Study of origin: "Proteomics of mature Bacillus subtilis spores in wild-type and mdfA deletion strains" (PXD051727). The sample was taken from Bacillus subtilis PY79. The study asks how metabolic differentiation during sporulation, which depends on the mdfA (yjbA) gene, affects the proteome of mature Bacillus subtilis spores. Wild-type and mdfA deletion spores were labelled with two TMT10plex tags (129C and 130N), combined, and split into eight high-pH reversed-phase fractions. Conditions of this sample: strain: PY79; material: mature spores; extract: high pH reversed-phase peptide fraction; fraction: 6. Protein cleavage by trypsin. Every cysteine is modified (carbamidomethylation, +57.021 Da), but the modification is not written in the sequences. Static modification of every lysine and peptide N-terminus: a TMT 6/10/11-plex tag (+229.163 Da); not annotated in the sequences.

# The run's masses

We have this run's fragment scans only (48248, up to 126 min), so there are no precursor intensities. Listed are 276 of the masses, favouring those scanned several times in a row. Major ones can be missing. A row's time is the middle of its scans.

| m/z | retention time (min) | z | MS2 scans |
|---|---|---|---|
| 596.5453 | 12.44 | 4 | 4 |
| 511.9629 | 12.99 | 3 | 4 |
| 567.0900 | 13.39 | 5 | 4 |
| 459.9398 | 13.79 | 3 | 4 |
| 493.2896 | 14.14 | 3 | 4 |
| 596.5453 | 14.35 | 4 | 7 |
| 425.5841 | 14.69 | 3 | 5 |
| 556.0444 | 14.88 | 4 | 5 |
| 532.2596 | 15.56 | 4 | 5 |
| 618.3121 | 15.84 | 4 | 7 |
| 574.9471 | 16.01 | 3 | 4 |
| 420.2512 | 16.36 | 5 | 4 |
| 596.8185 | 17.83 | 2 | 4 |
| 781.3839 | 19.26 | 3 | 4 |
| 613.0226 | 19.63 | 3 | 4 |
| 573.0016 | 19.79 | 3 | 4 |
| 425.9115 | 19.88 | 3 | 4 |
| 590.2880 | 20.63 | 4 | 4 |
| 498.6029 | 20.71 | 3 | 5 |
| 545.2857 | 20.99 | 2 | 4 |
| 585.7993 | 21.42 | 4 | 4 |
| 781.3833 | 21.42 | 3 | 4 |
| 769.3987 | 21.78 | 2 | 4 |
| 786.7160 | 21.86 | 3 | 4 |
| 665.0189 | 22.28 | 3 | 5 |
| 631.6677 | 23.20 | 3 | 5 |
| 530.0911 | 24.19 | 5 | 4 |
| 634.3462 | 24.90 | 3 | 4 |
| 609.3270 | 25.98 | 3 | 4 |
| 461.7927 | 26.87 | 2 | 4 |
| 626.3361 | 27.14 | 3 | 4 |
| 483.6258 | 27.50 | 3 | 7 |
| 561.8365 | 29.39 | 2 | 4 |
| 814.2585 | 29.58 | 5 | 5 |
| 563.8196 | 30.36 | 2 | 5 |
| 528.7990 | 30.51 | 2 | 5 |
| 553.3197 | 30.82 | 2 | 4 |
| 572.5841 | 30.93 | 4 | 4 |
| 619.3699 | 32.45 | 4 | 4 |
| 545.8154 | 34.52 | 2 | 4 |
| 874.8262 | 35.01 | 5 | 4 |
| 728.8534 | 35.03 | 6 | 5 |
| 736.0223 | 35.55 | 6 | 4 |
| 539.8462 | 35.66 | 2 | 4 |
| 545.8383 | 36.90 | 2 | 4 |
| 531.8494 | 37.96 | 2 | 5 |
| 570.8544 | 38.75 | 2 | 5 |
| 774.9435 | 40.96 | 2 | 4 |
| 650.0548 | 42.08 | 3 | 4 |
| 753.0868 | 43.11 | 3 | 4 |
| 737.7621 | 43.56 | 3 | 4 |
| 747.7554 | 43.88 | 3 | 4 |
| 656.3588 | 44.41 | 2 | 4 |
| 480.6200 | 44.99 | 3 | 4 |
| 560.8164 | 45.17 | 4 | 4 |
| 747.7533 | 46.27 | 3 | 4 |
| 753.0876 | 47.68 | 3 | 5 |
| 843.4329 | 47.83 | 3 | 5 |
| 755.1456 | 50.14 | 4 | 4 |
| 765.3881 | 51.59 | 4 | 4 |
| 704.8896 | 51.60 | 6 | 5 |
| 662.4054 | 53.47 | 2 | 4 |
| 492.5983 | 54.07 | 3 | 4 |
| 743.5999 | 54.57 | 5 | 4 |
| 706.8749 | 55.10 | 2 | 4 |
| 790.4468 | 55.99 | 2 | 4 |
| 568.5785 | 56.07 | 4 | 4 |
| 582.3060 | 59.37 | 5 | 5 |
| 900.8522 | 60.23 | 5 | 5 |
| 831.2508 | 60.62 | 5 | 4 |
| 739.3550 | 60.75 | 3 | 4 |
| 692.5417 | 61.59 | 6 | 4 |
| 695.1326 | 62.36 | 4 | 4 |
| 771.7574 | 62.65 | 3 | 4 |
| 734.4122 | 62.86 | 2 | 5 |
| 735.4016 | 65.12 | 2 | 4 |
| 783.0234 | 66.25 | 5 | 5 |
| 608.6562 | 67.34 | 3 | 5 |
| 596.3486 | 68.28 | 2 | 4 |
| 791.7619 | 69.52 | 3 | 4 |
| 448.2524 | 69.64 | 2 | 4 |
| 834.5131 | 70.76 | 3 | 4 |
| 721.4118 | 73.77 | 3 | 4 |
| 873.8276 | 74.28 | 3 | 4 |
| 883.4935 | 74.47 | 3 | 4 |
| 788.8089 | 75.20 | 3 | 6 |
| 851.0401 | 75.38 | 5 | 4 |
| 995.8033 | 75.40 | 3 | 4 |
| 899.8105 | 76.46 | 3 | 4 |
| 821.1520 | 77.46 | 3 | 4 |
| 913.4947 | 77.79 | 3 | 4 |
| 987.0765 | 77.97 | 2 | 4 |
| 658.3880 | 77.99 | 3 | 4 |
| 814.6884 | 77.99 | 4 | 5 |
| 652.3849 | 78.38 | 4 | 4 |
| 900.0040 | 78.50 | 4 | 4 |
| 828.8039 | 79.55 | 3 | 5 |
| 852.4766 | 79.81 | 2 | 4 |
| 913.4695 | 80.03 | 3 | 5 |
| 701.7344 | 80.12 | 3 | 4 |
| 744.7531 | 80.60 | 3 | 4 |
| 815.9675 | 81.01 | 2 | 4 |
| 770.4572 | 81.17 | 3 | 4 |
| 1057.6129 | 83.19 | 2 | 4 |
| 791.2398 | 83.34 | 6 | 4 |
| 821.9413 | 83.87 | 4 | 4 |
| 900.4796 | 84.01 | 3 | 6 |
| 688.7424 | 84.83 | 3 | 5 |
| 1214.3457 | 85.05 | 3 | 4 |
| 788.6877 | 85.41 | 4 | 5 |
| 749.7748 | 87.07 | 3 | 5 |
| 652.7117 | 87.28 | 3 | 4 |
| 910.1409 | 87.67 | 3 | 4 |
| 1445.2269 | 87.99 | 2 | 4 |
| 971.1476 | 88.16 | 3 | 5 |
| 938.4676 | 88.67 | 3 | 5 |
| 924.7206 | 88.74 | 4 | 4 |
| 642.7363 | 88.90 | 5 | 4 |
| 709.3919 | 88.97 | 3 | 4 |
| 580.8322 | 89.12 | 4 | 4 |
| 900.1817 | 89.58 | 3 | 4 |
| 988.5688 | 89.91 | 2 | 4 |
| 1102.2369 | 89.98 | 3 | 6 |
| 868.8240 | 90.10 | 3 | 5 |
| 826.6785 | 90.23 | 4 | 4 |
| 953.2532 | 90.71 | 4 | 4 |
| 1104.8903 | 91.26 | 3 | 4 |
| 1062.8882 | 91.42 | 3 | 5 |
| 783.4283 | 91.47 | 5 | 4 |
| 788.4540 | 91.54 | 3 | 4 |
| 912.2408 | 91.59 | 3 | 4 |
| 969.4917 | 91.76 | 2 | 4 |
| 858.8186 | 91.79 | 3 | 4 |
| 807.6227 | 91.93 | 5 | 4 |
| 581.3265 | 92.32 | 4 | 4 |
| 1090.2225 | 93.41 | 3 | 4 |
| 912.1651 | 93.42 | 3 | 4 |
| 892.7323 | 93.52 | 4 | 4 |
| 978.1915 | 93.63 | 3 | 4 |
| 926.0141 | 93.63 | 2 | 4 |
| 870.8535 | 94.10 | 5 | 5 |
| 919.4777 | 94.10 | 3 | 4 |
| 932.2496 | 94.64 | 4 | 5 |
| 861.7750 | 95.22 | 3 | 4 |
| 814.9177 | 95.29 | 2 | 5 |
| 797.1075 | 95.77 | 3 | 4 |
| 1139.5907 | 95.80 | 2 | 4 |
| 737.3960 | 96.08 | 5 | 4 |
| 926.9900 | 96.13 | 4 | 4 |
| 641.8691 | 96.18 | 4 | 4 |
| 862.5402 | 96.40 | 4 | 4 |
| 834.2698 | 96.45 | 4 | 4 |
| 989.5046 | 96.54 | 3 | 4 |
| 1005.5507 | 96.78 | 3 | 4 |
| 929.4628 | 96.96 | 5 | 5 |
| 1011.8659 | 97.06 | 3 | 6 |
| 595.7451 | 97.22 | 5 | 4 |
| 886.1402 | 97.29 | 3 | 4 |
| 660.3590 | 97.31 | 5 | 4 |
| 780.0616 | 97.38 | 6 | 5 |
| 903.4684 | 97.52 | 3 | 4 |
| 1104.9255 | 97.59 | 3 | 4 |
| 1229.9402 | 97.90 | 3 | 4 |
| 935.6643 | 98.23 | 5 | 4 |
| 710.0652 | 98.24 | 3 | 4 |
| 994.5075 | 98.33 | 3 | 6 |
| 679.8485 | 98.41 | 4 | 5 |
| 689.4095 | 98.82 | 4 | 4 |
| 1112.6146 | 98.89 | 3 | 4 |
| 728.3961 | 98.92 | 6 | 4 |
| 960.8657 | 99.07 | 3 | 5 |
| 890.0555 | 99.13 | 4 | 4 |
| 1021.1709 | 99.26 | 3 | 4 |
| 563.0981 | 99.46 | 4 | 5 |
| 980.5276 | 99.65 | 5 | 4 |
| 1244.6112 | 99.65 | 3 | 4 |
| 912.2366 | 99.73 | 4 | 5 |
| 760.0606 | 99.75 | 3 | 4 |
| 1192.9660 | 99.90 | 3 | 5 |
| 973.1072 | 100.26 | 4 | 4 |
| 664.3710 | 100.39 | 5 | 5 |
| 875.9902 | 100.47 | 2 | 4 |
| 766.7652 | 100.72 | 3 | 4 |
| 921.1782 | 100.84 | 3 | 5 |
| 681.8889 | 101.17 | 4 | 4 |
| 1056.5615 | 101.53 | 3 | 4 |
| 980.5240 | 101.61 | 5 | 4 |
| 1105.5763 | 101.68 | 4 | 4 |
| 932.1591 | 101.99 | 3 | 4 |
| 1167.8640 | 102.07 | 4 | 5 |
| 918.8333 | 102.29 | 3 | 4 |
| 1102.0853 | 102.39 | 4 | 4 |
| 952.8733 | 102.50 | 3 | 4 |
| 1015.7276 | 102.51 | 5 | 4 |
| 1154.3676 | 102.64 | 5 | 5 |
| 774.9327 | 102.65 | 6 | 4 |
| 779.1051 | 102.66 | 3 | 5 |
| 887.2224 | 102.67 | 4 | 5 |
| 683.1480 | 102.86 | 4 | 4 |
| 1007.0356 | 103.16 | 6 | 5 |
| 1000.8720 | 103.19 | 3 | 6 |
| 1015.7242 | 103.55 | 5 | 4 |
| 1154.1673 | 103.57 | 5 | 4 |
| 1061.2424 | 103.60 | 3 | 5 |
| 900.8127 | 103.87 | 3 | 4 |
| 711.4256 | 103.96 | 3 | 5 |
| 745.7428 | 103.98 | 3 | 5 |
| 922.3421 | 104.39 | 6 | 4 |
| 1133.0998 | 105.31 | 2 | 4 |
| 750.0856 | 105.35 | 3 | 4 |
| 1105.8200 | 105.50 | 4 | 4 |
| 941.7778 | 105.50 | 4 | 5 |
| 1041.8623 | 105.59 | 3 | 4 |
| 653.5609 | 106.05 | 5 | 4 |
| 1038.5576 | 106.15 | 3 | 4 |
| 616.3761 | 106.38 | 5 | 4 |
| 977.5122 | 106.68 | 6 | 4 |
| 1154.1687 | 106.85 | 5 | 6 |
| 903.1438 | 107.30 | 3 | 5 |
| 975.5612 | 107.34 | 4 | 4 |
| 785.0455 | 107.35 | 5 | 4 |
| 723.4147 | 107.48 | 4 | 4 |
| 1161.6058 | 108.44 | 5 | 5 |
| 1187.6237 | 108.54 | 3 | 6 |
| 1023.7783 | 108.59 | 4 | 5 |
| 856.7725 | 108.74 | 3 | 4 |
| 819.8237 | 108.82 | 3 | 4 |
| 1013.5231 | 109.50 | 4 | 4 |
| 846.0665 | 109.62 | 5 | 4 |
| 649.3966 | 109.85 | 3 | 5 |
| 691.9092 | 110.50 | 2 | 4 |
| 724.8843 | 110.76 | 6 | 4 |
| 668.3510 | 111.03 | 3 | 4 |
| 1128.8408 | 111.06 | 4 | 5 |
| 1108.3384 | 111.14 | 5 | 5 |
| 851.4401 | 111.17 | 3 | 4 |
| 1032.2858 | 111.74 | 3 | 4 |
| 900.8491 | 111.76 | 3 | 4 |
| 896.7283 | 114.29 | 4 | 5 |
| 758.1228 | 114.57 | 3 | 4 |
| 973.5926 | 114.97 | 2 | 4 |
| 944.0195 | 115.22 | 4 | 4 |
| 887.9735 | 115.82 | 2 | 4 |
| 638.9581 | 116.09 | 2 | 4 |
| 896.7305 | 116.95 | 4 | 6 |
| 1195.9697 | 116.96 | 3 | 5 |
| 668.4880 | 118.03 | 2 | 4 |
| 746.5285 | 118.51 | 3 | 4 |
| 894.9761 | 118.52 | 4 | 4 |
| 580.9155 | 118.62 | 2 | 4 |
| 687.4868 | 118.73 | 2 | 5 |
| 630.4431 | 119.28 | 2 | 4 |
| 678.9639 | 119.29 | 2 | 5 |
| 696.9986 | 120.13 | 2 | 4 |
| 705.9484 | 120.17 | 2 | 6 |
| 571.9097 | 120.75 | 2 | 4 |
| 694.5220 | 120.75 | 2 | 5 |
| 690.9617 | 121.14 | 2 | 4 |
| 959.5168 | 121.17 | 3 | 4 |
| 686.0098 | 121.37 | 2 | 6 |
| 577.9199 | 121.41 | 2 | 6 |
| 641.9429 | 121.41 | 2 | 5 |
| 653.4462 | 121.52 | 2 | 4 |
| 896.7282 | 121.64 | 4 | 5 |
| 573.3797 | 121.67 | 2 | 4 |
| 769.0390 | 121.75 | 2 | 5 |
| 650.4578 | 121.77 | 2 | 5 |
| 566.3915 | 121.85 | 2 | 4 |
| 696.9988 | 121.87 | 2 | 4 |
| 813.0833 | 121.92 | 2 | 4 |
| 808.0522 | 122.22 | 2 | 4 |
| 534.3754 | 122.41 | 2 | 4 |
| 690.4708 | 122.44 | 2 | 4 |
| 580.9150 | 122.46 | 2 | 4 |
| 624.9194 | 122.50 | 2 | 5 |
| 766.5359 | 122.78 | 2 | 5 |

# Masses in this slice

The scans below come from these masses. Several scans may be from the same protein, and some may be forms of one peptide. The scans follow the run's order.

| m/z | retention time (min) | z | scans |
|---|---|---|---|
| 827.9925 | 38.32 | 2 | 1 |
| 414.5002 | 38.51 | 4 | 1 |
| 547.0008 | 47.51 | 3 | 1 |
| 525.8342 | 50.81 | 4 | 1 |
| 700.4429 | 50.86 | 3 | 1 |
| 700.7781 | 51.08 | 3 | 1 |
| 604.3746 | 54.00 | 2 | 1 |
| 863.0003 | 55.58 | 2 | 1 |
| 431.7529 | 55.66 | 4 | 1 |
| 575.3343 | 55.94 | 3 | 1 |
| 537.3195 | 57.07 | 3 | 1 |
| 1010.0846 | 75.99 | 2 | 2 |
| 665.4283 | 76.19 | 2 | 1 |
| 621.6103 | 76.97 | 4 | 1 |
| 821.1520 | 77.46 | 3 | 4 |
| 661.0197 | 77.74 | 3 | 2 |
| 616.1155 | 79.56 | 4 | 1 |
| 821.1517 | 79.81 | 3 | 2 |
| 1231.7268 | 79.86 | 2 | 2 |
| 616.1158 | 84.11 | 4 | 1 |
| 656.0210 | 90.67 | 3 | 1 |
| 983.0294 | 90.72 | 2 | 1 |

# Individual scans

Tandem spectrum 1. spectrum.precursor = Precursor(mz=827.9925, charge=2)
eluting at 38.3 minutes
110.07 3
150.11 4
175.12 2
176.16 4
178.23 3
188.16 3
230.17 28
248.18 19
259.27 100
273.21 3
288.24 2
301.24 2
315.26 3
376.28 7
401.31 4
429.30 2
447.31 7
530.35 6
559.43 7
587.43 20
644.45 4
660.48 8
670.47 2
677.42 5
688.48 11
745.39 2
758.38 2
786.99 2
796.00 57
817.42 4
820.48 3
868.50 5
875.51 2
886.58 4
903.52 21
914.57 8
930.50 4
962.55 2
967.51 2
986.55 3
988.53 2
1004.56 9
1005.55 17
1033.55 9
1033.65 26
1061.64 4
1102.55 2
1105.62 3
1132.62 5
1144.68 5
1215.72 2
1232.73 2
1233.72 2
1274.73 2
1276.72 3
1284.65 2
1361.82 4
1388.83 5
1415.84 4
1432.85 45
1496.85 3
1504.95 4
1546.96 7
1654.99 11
Proposed sequence: KTPEFM[Oxidation]AK
Posterior probability: 90%
From: Alkaline phosphatase 4 (phoA, P19406)
Ion assignments:
230.17  whole tag
376.28  y_1
429.30  y_2-H2O
447.31  y_2
530.35  y_3-CH4SO
559.43  a_1
587.43  b_1
660.48  a_2
670.47  b_2-H2O
677.42  y_4-CH4SO
688.48  b_2
796.00  prec-CH4SO++
886.58  a_4
903.52  y_6-CH4SO
914.57  b_4
967.51  y_6
1004.56  y_7-CH4SO
1033.65  a_5
1061.64  b_5
1144.68  b_6-CH4SO
1215.72  b_7-CH4SO
1654.99  prec

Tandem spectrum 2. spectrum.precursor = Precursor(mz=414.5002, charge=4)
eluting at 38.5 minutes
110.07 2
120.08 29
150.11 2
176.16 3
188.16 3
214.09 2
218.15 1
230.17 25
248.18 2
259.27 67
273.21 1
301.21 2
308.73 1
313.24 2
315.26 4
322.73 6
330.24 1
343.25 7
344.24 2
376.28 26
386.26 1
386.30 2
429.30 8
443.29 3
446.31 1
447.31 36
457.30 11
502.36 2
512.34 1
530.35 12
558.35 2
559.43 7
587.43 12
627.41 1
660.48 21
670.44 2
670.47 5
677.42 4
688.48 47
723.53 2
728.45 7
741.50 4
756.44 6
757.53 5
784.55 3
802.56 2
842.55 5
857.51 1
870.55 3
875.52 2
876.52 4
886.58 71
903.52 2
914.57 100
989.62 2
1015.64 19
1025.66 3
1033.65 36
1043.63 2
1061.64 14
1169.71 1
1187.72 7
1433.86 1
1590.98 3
The same neutral mass as scan 1, in a different charge state and at about the same time. The peaks in common include scan 1's b_1, b_2, b_4, b_5, y_1 and y_2.
Proposed sequence: KTPEFM[Oxidation]AK
Posterior probability: 99%
From: Alkaline phosphatase 4 (phoA, P19406)
Ion assignments:
120.08  imm(F)
230.17  whole tag
376.28  y_1
429.30  y_2-H2O
447.31  y_2
530.35  y_3-CH4SO
559.43  a_1
587.43  b_1
660.48  a_2
670.47  b_2-H2O
677.42  y_4-CH4SO
688.48  b_2
757.53  a_3
886.58  a_4
903.52  y_6-CH4SO
914.57  b_4
1033.65  a_5
1043.63  b_5-H2O
1061.64  b_5

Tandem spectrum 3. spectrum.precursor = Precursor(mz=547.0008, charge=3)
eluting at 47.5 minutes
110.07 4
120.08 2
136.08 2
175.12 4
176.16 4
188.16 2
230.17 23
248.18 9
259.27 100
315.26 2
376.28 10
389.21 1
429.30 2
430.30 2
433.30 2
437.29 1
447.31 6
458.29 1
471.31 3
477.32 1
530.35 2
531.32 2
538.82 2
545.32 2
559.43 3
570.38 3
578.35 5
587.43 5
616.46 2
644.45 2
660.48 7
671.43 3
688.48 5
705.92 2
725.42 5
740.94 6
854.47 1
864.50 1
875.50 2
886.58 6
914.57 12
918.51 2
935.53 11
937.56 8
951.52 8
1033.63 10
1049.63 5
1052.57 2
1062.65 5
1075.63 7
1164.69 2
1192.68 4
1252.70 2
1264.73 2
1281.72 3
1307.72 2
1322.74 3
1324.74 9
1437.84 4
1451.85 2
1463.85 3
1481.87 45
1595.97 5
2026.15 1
Compared with scan 1, this peptide measures about 15.99 Da lighter. Shared peaks include scan 1's b_1, b_2, b_4, y_1 and y_2. Shifted by that mass: that scan's y_6 to 951.52.
Proposed sequence: KTPEFMAK
Posterior probability: 99%
From: Alkaline phosphatase 4 (phoA, P19406)
Ion assignments:
120.08  imm(F)
230.17  whole tag
376.28  y_1
429.30  y_2-H2O
447.31  y_2
531.32  b_5++
559.43  a_1
578.35  y_3
587.43  b_1
660.48  a_2
688.48  b_2
725.42  y_4
854.47  y_5
886.58  a_4
914.57  b_4
951.52  y_6
1052.57  y_7
1164.69  a_6
1192.68  b_6

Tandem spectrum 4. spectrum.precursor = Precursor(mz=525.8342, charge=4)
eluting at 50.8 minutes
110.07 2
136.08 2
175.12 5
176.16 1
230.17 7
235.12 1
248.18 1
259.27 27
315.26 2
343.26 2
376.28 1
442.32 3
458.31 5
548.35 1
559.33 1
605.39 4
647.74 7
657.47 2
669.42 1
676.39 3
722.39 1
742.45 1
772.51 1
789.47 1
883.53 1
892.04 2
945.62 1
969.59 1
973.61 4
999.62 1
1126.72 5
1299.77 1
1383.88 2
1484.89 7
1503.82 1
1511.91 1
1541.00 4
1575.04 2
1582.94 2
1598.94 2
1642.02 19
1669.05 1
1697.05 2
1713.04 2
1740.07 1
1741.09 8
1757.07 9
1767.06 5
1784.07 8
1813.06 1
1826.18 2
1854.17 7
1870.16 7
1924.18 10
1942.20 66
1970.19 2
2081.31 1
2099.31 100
Proposed sequence: ISEGKPVKDVLAR as its M+1 isotope
Posterior probability: 99%
From: Alkaline phosphatase 4 (phoA, P19406)
Ion assignments:
175.12  y_1
230.17  whole tag
315.26  a_1
343.26  b_1
458.31  y_4
559.33  b_3
945.62  a_5
973.61  b_5
1126.72  y_8
1541.00  y_10
1642.02  b_9
1741.09  b_10
1757.07  y_12
1826.18  a_11
1854.17  b_11
2099.31  prec

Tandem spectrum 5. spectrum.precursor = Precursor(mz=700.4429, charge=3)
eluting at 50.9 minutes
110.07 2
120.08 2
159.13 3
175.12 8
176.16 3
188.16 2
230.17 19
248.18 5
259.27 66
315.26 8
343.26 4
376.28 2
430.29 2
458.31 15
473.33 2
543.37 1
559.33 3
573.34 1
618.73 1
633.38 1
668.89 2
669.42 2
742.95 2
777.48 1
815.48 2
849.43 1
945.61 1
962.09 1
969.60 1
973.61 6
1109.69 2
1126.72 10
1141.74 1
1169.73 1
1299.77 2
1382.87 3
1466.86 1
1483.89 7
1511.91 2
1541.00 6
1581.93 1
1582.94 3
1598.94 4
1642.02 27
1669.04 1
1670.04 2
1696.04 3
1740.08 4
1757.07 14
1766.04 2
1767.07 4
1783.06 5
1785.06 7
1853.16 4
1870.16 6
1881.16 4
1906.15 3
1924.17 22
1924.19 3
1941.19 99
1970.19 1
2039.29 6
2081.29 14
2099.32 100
Proposed sequence: ISEGKPVKDVLAR
Posterior probability: 99%
From: Alkaline phosphatase 4 (phoA, P19406)
Ion assignments:
175.12  y_1
230.17  whole tag
315.26  a_1
343.26  b_1
430.29  b_2
458.31  y_4
559.33  b_3
573.34  y_5
945.61  a_5
973.61  b_5
1109.69  y_8-NH3
1126.72  y_8
1141.74  a_7
1169.73  b_7
1541.00  y_10
1642.02  b_9
1670.04  y_11
1757.07  y_12
2099.32  prec

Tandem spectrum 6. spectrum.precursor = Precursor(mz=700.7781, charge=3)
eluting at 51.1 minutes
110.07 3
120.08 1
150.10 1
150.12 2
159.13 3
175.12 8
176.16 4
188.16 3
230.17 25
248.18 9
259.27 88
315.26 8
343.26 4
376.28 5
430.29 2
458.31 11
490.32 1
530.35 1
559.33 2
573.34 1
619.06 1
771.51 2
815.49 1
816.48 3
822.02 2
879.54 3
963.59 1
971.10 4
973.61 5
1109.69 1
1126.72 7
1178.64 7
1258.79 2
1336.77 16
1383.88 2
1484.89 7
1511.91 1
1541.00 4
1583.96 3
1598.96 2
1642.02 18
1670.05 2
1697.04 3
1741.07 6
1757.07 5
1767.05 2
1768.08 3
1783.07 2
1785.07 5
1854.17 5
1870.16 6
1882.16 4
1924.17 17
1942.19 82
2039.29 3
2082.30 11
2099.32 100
Proposed sequence: ISEGKPVKDVLAR as its M+1 isotope
Posterior probability: 99%
From: Alkaline phosphatase 4 (phoA, P19406)
Ion assignments:
175.12  y_1
230.17  whole tag
315.26  a_1
343.26  b_1
430.29  b_2
458.31  y_4
559.33  b_3
573.34  y_5
973.61  b_5
1109.69  y_8-NH3
1126.72  y_8
1541.00  y_10
1642.02  b_9
1670.05  y_11
1741.07  b_10
1757.07  y_12
1854.17  b_11
2099.32  prec

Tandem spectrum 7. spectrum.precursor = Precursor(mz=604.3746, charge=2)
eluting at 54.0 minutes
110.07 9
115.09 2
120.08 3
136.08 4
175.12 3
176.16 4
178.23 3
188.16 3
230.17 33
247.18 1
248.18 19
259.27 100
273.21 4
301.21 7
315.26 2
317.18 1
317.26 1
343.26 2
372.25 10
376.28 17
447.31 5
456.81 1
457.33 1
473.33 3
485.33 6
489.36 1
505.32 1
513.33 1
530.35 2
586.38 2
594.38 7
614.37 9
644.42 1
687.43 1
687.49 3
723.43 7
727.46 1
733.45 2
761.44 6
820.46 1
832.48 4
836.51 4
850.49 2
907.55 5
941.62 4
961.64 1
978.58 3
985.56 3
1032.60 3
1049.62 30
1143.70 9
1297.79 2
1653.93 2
Proposed sequence: AAIEFAK
Posterior probability: 99%
From: Alkaline phosphatase 4 (phoA, P19406)
Ion assignments:
120.08  imm(F)
230.17  whole tag
273.21  a_1
301.21  b_1
372.25  b_2
376.28  y_1
447.31  y_2
457.33  a_3
485.33  b_3
586.38  a_4
594.38  y_3
614.37  b_4
723.43  y_4
733.45  a_5
761.44  b_5
832.48  b_6
836.51  y_5
907.55  y_6

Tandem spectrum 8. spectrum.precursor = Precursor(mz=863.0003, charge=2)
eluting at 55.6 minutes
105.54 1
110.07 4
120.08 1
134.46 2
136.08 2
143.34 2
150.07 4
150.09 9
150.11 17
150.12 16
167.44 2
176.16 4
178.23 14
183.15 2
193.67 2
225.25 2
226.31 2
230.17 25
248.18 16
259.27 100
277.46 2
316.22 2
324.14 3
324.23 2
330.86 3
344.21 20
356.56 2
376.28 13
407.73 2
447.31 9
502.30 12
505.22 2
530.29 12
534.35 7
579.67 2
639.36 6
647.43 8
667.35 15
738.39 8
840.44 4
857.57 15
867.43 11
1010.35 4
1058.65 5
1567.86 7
Proposed sequence: NWHAEPILSAK as its M+1 isotope
Posterior probability: 99%
From: Alkaline phosphatase 4 (phoA, P19406)
Ion assignments:
110.07  imm(H)
230.17  whole tag
316.22  a_1
324.23  internal-PIL
344.21  b_1
376.28  y_1
447.31  y_2
502.30  a_2
530.29  b_2
534.35  y_3
647.43  y_4
667.35  b_3
738.39  b_4
857.57  y_6
867.43  b_5

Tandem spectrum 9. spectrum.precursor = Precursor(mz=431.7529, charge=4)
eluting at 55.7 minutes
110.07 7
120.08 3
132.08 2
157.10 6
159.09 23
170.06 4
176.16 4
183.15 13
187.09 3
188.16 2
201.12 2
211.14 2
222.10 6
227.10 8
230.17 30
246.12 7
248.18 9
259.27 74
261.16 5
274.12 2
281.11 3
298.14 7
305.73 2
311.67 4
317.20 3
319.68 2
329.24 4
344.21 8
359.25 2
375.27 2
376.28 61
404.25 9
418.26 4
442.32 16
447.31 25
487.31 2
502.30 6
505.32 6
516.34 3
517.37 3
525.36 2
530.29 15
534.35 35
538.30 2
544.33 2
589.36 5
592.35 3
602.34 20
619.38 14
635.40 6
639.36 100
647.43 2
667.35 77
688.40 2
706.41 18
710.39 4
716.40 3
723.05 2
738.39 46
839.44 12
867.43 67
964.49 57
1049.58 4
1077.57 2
Proposed sequence: NWHAEPILSAK
Posterior probability: 99%
From: Alkaline phosphatase 4 (phoA, P19406)
Ion assignments:
110.07  imm(H)
159.09  imm(W)
183.15  internal-PI-CO
201.12  internal-LS
211.14  internal-PI
227.10  internal-EP
230.17  whole tag
298.14  internal-AEP
344.21  b_1
359.25  y_1-NH3
376.28  y_1
447.31  y_2
502.30  a_2
516.34  y_3-H2O
530.29  b_2
534.35  y_3
647.43  y_4
667.35  b_3
738.39  b_4
839.44  a_5
867.43  b_5
964.49  b_6
1049.58  a_7
1077.57  b_7

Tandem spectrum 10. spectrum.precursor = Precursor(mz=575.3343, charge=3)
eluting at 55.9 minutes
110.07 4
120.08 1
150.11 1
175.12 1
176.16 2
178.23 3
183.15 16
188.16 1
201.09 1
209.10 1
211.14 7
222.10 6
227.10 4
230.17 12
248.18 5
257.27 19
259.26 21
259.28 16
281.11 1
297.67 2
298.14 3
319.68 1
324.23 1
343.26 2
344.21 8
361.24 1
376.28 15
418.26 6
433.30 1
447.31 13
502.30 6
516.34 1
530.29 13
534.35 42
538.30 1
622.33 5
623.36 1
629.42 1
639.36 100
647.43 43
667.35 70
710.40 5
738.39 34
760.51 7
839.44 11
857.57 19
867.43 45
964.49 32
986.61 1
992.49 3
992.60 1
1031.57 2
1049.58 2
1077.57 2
The same neutral mass as scan 9, at another charge and at about the same time. Recurring here: scan 9's b_4, b_5, b_6, b_7, y_1, y_2, y_3 and y_4.
Proposed sequence: NWHAEPILSAK
Posterior probability: 99%
From: Alkaline phosphatase 4 (phoA, P19406)
Ion assignments:
110.07  imm(H)
183.15  internal-PI-CO
201.09  internal-AE
209.10  internal-HA
211.14  internal-PI
227.10  internal-EP
230.17  whole tag
298.14  internal-AEP
324.23  internal-PIL
344.21  b_1
376.28  y_1
447.31  y_2
502.30  a_2
516.34  y_3-H2O
530.29  b_2
534.35  y_3
629.42  y_4-H2O
647.43  y_4
667.35  b_3
710.40  a_4
738.39  b_4
760.51  y_5
839.44  a_5
857.57  y_6
867.43  b_5
964.49  b_6
986.61  y_7
1049.58  a_7
1077.57  b_7

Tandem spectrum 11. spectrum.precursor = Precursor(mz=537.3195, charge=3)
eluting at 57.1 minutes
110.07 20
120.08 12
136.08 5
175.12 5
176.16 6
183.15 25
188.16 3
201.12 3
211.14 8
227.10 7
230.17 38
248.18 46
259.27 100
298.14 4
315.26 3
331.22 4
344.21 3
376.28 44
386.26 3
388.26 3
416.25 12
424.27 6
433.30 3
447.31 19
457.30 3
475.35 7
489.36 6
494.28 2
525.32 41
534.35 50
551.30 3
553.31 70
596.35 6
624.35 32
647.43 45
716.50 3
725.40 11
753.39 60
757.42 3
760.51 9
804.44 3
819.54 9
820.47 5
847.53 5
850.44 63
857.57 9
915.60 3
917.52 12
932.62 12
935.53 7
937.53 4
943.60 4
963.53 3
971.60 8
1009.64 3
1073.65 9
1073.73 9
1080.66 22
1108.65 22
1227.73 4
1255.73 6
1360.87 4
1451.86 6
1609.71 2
Against scan 10, this peptide measures about 114.04 Da lighter. The peaks in common include that scan's y_1, y_2, y_3, y_4, y_5 and y_6. Moved by the same mass: that scan's b_2 to 416.25 (b_1 here), b_3 to 553.31 (b_2 here), b_4 to 624.35 (b_3 here), b_5 to 753.39 (b_4 here), b_6 to 850.44 (b_5 here).
Proposed sequence: WHAEPILSAK
Posterior probability: 99%
From: Alkaline phosphatase 4 (phoA, P19406)
Ion assignments:
110.07  imm(H)
183.15  internal-PI-CO
201.12  internal-LS
211.14  internal-PI
227.10  internal-EP
230.17  whole tag
298.14  internal-AEP
376.28  y_1
388.26  a_1
416.25  b_1
447.31  y_2
525.32  a_2
534.35  y_3
553.31  b_2
596.35  a_3
624.35  b_3
647.43  y_4
725.40  a_4
753.39  b_4
760.51  y_5
850.44  b_5
857.57  y_6
935.53  a_6
963.53  b_6

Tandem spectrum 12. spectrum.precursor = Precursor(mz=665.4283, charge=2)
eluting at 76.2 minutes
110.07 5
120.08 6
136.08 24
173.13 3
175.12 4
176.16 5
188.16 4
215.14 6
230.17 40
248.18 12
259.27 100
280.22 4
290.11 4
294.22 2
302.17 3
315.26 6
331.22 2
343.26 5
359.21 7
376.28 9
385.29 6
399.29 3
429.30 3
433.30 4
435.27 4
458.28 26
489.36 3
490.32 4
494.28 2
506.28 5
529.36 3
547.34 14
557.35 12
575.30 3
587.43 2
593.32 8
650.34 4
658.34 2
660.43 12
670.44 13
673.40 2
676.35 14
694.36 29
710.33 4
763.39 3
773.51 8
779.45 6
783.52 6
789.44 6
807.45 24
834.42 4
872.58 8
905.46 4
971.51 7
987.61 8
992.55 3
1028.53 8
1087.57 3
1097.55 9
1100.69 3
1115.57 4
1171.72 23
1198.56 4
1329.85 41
Proposed sequence: IDVLLGGGK
Posterior probability: 99%
From: Alkaline phosphatase 4 (phoA, P19406) (or a close relative)
Ion assignments:
230.17  whole tag
315.26  a_1
343.26  b_1
376.28  y_1
433.30  y_2
458.28  b_2
490.32  y_3
529.36  a_3
547.34  y_4
557.35  b_3
660.43  y_5
670.44  b_4
773.51  y_6
783.52  b_5
872.58  y_7
987.61  y_8
1329.85  prec

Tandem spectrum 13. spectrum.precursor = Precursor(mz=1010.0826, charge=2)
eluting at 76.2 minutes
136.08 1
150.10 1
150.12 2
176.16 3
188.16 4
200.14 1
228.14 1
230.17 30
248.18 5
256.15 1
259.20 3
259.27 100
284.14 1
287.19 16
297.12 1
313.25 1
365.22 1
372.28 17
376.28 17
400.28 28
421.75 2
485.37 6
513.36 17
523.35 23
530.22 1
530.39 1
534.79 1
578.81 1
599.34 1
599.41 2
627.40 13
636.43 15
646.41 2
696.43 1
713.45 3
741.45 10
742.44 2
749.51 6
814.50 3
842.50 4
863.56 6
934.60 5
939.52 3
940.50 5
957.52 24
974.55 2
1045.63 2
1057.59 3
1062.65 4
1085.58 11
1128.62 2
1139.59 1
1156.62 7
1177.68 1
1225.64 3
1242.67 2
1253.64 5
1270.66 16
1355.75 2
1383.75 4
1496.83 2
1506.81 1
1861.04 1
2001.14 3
Proposed sequence: GLINNTDQANIIFK
Posterior probability: 99%
From: Alkaline phosphatase 4 (phoA, P19406)
Ion assignments:
200.14  internal-IN-CO
228.14  internal-IN
230.17  whole tag
259.20  a_1
287.19  b_1
372.28  a_2
376.28  y_1
400.28  b_2
485.37  a_3
513.36  b_3
523.35  y_2
599.41  a_4
627.40  b_4
636.43  y_3
713.45  a_5
741.45  b_5
749.51  y_4
814.50  a_6
842.50  b_6
863.56  y_5
934.60  y_6
939.52  b_7-H2O
940.50  b_7-NH3
957.52  b_7
1045.63  y_7-NH3
1057.59  a_8
1062.65  y_7
1085.58  b_8
1128.62  a_9
1139.59  b_9-NH3
1156.62  b_9
1177.68  y_8
1242.67  a_10
1253.64  b_10-NH3
1270.66  b_10
1355.75  a_11
1383.75  b_11
1496.83  b_12
1506.81  y_11

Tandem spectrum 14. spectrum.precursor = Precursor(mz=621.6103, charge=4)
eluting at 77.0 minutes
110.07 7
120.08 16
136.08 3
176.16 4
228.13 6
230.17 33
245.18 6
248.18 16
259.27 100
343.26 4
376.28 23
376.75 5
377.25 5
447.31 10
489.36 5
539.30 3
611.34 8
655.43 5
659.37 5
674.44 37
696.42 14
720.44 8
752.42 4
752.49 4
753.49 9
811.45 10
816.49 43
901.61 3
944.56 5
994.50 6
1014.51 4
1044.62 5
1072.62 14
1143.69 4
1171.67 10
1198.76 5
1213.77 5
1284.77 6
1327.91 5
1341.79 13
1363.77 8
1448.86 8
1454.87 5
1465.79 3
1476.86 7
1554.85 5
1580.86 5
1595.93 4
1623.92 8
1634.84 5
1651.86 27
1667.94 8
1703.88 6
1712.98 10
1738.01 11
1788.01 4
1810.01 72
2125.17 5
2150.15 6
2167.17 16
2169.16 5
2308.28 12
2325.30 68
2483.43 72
Proposed sequence: NKDQQVLGLFADGGLAK, carrying a sodium ion in place of a proton (+21.982 Da) at an undetermined site
Posterior probability: 90%
From: Alkaline phosphatase 4 (phoA, P19406)
Ion assignments:
120.08  imm(F)
228.13  internal-GGL
230.17  whole tag
376.28  y_1
447.31  y_2
674.44  y_5
811.45  y_6
944.56  b_4
1044.62  a_5
1072.62  b_5
1284.77  b_7
1341.79  b_8
1454.87  b_9
1667.94  y_14
1810.01  b_12
2483.43  prec

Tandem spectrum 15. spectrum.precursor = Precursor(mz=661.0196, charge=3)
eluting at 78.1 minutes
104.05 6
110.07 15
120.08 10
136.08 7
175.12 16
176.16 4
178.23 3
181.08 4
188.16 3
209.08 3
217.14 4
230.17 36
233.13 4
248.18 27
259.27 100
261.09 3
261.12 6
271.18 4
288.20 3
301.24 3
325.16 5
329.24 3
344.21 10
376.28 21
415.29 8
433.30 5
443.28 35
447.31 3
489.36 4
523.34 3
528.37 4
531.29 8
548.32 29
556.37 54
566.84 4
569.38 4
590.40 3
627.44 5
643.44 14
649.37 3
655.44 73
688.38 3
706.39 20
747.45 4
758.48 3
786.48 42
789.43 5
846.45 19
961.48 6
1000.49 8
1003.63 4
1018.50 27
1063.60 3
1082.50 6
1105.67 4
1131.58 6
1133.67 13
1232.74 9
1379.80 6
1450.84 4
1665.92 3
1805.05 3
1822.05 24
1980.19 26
Proposed sequence: NVIVMIGDGM[Oxidation]GTPYIR
Posterior probability: 99%
From: Alkaline phosphatase 4 (phoA, P19406)
Ion assignments:
104.05  imm(M)
136.08  imm(Y)
175.12  y_1
230.17  whole tag
233.13  internal-PY-CO
261.12  internal-PY
271.18  y_2-NH3
288.20  y_2
344.21  b_1
415.29  a_2
443.28  b_2
528.37  a_3
531.29  y_4-NH3
548.32  y_4
556.37  b_3
627.44  a_4
649.37  y_5
655.44  b_4
688.38  y_6-H2O
706.39  y_6
758.48  a_5
786.48  b_5
789.43  y_7-CH4SO
846.45  y_8-CH4SO
961.48  y_9-CH4SO
1018.50  y_10-CH4SO
1082.50  y_10
1131.58  y_11-CH4SO

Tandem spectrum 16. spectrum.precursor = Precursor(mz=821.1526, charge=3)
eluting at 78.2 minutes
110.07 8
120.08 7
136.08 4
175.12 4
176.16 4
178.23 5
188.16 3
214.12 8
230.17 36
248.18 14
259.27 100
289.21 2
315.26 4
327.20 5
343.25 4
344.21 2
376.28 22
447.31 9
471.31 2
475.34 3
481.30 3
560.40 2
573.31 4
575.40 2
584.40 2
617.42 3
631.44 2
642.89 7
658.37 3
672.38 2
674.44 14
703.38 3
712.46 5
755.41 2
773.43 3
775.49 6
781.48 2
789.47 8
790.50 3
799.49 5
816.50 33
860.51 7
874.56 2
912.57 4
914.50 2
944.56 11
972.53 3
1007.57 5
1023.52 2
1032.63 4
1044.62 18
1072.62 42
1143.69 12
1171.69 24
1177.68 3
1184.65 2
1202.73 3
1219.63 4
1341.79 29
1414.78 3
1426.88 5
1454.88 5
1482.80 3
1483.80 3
Against scan 14, the neutral mass is about 21.98 Da lighter. Recurring here: scan 14's b_4, b_5, b_8, b_9, y_1, y_2 and y_5. Moved by the same mass: that scan's y_6 to 789.47.
Proposed sequence: NKDQQVLGLFADGGLAK
Posterior probability: 99%
From: Alkaline phosphatase 4 (phoA, P19406)
Ion assignments:
120.08  imm(F)
230.17  whole tag
344.21  b_1
376.28  y_1
447.31  y_2
560.40  y_3
617.42  y_4
642.89  b_7++
674.44  y_5
789.47  y_6
816.50  b_3
860.51  y_7
914.50  b_13-NH3++
944.56  b_4
1007.57  y_8
1044.62  a_5
1072.62  b_5
1143.69  a_6
1171.69  b_6
1177.68  y_10
1341.79  b_8
1426.88  a_9
1454.88  b_9

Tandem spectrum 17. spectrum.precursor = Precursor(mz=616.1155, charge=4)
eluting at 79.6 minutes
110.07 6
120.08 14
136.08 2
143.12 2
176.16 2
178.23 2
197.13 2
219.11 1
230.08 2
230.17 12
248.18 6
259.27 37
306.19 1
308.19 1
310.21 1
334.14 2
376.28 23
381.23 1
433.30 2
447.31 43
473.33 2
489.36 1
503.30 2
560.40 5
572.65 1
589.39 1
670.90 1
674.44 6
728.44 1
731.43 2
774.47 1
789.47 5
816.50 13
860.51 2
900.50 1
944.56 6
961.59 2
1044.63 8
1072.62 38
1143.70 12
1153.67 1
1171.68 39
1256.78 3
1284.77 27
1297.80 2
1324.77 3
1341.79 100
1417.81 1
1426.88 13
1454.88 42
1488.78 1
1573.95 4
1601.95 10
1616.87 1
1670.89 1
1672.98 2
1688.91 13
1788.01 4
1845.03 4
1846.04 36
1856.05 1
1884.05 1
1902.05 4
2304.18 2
The same neutral mass as scan 16, at another charge. Shared peaks include that scan's b_8, b_9, y_1, y_2, y_3, y_5, y_6 and y_7.
Proposed sequence: NKDQQVLGLFADGGLAK
Posterior probability: 99%
From: Alkaline phosphatase 4 (phoA, P19406)
Ion assignments:
120.08  imm(F)
219.11  internal-FA
230.08  internal-DGG
230.17  whole tag
334.14  internal-FAD
376.28  y_1
447.31  y_2
560.40  y_3
674.44  y_5
789.47  y_6
816.50  b_3
860.51  y_7
944.56  b_4
1072.62  b_5
1153.67  b_6-H2O
1171.68  b_6
1256.78  a_7
1284.77  b_7
1324.77  b_8-NH3
1341.79  b_8
1426.88  a_9
1454.88  b_9
1573.95  a_10
1601.95  b_10
1672.98  b_11
1788.01  b_12
1845.03  b_13
1884.05  b_14-H2O
1902.05  b_14

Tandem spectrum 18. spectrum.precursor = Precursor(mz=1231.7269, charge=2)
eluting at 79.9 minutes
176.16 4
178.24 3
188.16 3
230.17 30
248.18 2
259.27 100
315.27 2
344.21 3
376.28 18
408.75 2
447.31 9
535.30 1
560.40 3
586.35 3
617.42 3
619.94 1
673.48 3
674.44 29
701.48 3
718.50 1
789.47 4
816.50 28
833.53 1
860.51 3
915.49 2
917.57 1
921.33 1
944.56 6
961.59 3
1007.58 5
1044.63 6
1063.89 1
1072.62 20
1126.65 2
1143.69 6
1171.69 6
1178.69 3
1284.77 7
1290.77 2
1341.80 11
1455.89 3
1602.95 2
Proposed sequence: NKDQQVLGLFADGGLAK as its M+1 isotope
Posterior probability: 99%
From: Alkaline phosphatase 4 (phoA, P19406)
Ion assignments:
230.17  whole tag
344.21  b_1
376.28  y_1
447.31  y_2
560.40  y_3
617.42  y_4
673.48  a_2
674.44  y_5
701.48  b_2
789.47  y_6
816.50  b_3
860.51  y_7
944.56  b_4
1007.58  y_8
1044.63  a_5
1072.62  b_5
1143.69  a_6
1171.69  b_6
1284.77  b_7
1290.77  y_11
1341.80  b_8

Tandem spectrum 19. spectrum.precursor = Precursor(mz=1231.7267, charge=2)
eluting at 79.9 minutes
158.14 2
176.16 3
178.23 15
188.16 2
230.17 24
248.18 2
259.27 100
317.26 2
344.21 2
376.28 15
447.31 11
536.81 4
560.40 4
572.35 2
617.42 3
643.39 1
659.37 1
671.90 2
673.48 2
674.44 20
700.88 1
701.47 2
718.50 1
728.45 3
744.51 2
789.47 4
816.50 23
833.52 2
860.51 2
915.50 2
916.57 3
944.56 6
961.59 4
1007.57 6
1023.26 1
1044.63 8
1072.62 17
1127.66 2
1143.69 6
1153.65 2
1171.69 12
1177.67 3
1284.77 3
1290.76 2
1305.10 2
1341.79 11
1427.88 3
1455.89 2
Proposed sequence: NKDQQVLGLFADGGLAK as its M+1 isotope
Posterior probability: 99%
From: Alkaline phosphatase 4 (phoA, P19406)
Ion assignments:
230.17  whole tag
344.21  b_1
376.28  y_1
447.31  y_2
560.40  y_3
617.42  y_4
673.48  a_2
674.44  y_5
701.47  b_2
789.47  y_6
816.50  b_3
860.51  y_7
916.57  a_4
944.56  b_4
1007.57  y_8
1044.63  a_5
1072.62  b_5
1143.69  a_6
1171.69  b_6
1177.67  y_10
1284.77  b_7
1290.76  y_11
1341.79  b_8

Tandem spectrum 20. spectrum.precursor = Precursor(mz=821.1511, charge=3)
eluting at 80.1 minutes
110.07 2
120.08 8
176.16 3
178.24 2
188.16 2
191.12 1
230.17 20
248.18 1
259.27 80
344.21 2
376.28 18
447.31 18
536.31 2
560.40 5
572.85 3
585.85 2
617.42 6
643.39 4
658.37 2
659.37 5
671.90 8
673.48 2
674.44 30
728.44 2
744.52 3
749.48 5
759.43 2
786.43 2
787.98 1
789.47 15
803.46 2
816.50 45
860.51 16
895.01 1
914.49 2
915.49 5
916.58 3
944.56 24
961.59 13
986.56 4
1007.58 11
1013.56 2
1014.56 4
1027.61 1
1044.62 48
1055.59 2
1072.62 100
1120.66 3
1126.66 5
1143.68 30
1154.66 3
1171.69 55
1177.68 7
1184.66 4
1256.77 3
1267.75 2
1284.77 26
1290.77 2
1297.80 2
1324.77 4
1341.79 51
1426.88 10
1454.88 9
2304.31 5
Same neutral mass as scan 17, in a different charge state. Shared peaks include that scan's b_8, b_9, y_1, y_2, y_3, y_5, y_6 and y_7.
Proposed sequence: NKDQQVLGLFADGGLAK
Posterior probability: 99%
From: Alkaline phosphatase 4 (phoA, P19406)
Ion assignments:
120.08  imm(F)
230.17  whole tag
344.21  b_1
376.28  y_1
447.31  y_2
560.40  y_3
617.42  y_4
673.48  a_2
674.44  y_5
789.47  y_6
816.50  b_3
860.51  y_7
944.56  b_4
1007.58  y_8
1044.62  a_5
1055.59  b_5-NH3
1072.62  b_5
1120.66  y_9
1143.68  a_6
1154.66  b_6-NH3
1171.69  b_6
1177.68  y_10
1256.77  a_7
1267.75  b_7-NH3
1284.77  b_7
1290.77  y_11
1324.77  b_8-NH3
1341.79  b_8
1426.88  a_9
1454.88  b_9

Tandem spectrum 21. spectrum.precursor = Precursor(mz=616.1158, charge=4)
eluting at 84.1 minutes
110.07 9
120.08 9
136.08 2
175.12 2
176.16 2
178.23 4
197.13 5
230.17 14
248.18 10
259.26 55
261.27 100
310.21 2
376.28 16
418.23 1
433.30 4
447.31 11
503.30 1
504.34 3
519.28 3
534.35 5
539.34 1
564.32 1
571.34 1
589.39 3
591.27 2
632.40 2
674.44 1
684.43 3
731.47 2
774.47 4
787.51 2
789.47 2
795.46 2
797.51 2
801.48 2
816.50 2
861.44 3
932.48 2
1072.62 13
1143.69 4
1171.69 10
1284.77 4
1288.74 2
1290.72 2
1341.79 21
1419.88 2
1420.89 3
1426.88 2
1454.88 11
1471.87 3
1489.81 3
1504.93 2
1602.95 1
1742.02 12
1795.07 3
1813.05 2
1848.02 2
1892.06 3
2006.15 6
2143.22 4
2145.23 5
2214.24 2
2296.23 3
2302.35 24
The same precursor as scan 17, but 5 min later. Recurring here: scan 17's b_6, b_7, b_8, b_9, y_1, y_2, y_5 and y_6.
Proposed sequence: NKDQQVLGLFADGGLAK
Posterior probability: 99%
From: Alkaline phosphatase 4 (phoA, P19406)
Ion assignments:
120.08  imm(F)
230.17  whole tag
376.28  y_1
447.31  y_2
674.44  y_5
789.47  y_6
801.48  b_10++
816.50  b_3
1072.62  b_5
1143.69  a_6
1171.69  b_6
1284.77  b_7
1341.79  b_8
1426.88  a_9
1454.88  b_9

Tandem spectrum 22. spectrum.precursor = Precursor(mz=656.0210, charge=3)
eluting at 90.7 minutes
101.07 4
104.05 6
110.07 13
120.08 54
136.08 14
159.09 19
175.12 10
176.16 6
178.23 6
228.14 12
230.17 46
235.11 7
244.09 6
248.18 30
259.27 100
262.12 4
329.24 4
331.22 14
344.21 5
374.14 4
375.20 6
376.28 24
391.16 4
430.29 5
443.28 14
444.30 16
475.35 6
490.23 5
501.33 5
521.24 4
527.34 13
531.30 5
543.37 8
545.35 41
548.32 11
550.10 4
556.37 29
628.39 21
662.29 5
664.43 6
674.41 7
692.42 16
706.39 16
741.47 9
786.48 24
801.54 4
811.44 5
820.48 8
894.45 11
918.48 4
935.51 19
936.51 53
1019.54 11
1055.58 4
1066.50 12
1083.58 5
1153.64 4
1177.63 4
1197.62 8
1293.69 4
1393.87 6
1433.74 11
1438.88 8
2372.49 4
Proposed sequence: NVIVMIGDGMGTPYIR as its M+1 isotope
Posterior probability: 99%
From: Alkaline phosphatase 4 (phoA, P19406)
Ion assignments:
104.05  imm(M)
136.08  imm(Y)
175.12  y_1
230.17  whole tag
344.21  b_1
443.28  b_2
531.30  y_4-NH3
548.32  y_4
556.37  b_3
706.39  y_6
786.48  b_5
894.45  y_8
1066.50  y_10

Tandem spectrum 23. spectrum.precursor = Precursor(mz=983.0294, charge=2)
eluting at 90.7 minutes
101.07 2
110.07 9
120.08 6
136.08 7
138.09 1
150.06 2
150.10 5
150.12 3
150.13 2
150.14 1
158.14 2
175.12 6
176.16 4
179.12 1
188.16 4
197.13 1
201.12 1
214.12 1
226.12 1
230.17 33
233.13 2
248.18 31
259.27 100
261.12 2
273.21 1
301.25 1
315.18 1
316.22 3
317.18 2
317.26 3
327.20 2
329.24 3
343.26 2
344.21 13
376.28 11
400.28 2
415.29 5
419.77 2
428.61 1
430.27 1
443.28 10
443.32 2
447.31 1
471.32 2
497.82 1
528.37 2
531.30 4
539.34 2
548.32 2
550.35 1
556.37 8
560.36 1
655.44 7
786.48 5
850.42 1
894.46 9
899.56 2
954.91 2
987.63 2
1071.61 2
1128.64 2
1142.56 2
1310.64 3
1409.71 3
Relative to scan 15, this peptide measures about 15.99 Da lighter. Recurring here: scan 15's b_1, b_2, b_3, b_4, b_5, y_1 and y_4.
Proposed sequence: NVIVMIGDGMGTPYIR
Posterior probability: 99%
From: Alkaline phosphatase 4 (phoA, P19406)
Ion assignments:
136.08  imm(Y)
175.12  y_1
230.17  whole tag
316.22  a_1
344.21  b_1
415.29  a_2
443.28  b_2
528.37  a_3
531.30  y_4-NH3
539.34  b_3-NH3
548.32  y_4
556.37  b_3
655.44  b_4
786.48  b_5
894.46  y_8
899.56  b_6
1071.61  b_8
1128.64  b_9
1310.64  y_12
1409.71  y_13

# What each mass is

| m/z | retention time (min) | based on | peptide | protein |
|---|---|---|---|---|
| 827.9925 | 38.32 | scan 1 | KTPEFM[Oxidation]AK | phoA |
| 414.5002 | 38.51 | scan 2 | KTPEFM[Oxidation]AK | phoA |
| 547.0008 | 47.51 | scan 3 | KTPEFMAK | phoA |
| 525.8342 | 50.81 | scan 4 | ISEGKPVKDVLAR as its M+1 isotope | phoA |
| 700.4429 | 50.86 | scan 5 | ISEGKPVKDVLAR | phoA |
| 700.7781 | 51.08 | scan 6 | ISEGKPVKDVLAR as its M+1 isotope | phoA |
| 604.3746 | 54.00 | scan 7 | AAIEFAK | phoA |
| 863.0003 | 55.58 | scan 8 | NWHAEPILSAK as its M+1 isotope | phoA |
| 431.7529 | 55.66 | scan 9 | NWHAEPILSAK | phoA |
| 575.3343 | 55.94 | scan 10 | NWHAEPILSAK | phoA |
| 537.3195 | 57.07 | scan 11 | WHAEPILSAK | phoA |
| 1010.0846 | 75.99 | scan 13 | GLINNTDQANIIFK | phoA |
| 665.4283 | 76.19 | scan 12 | IDVLLGGGK | phoA (or a close relative) |
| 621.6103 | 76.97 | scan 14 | NKDQQVLGLFADGGLAK plus a sodium ion in place of a proton (+21.982 Da), site not determined | phoA |
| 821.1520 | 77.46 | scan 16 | NKDQQVLGLFADGGLAK | phoA |
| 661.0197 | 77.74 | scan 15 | NVIVMIGDGM[Oxidation]GTPYIR | phoA |
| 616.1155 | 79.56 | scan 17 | NKDQQVLGLFADGGLAK | phoA |
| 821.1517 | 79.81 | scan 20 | NKDQQVLGLFADGGLAK | phoA |
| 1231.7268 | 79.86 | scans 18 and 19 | NKDQQVLGLFADGGLAK as its M+1 isotope | phoA |
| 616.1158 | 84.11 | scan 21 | NKDQQVLGLFADGGLAK | phoA |
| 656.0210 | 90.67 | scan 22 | NVIVMIGDGMGTPYIR as its M+1 isotope | phoA |
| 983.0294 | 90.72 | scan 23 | NVIVMIGDGMGTPYIR | phoA |

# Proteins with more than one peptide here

- Scans 1, 2, 3, 4, 5, 6, 7, 8, 9, 10, 11, 12, 13, 14, 15, 16, 17, 18, 19, 20, 21, 22 and 23: 9 peptides of Alkaline phosphatase 4 (phoA, P19406). These scans cover residues 51-66, 193-201, 232-248, 311-317, 344-362, 364-376 and 442-455 of its 461 residues. 1 of the peptides could also come from a close relative.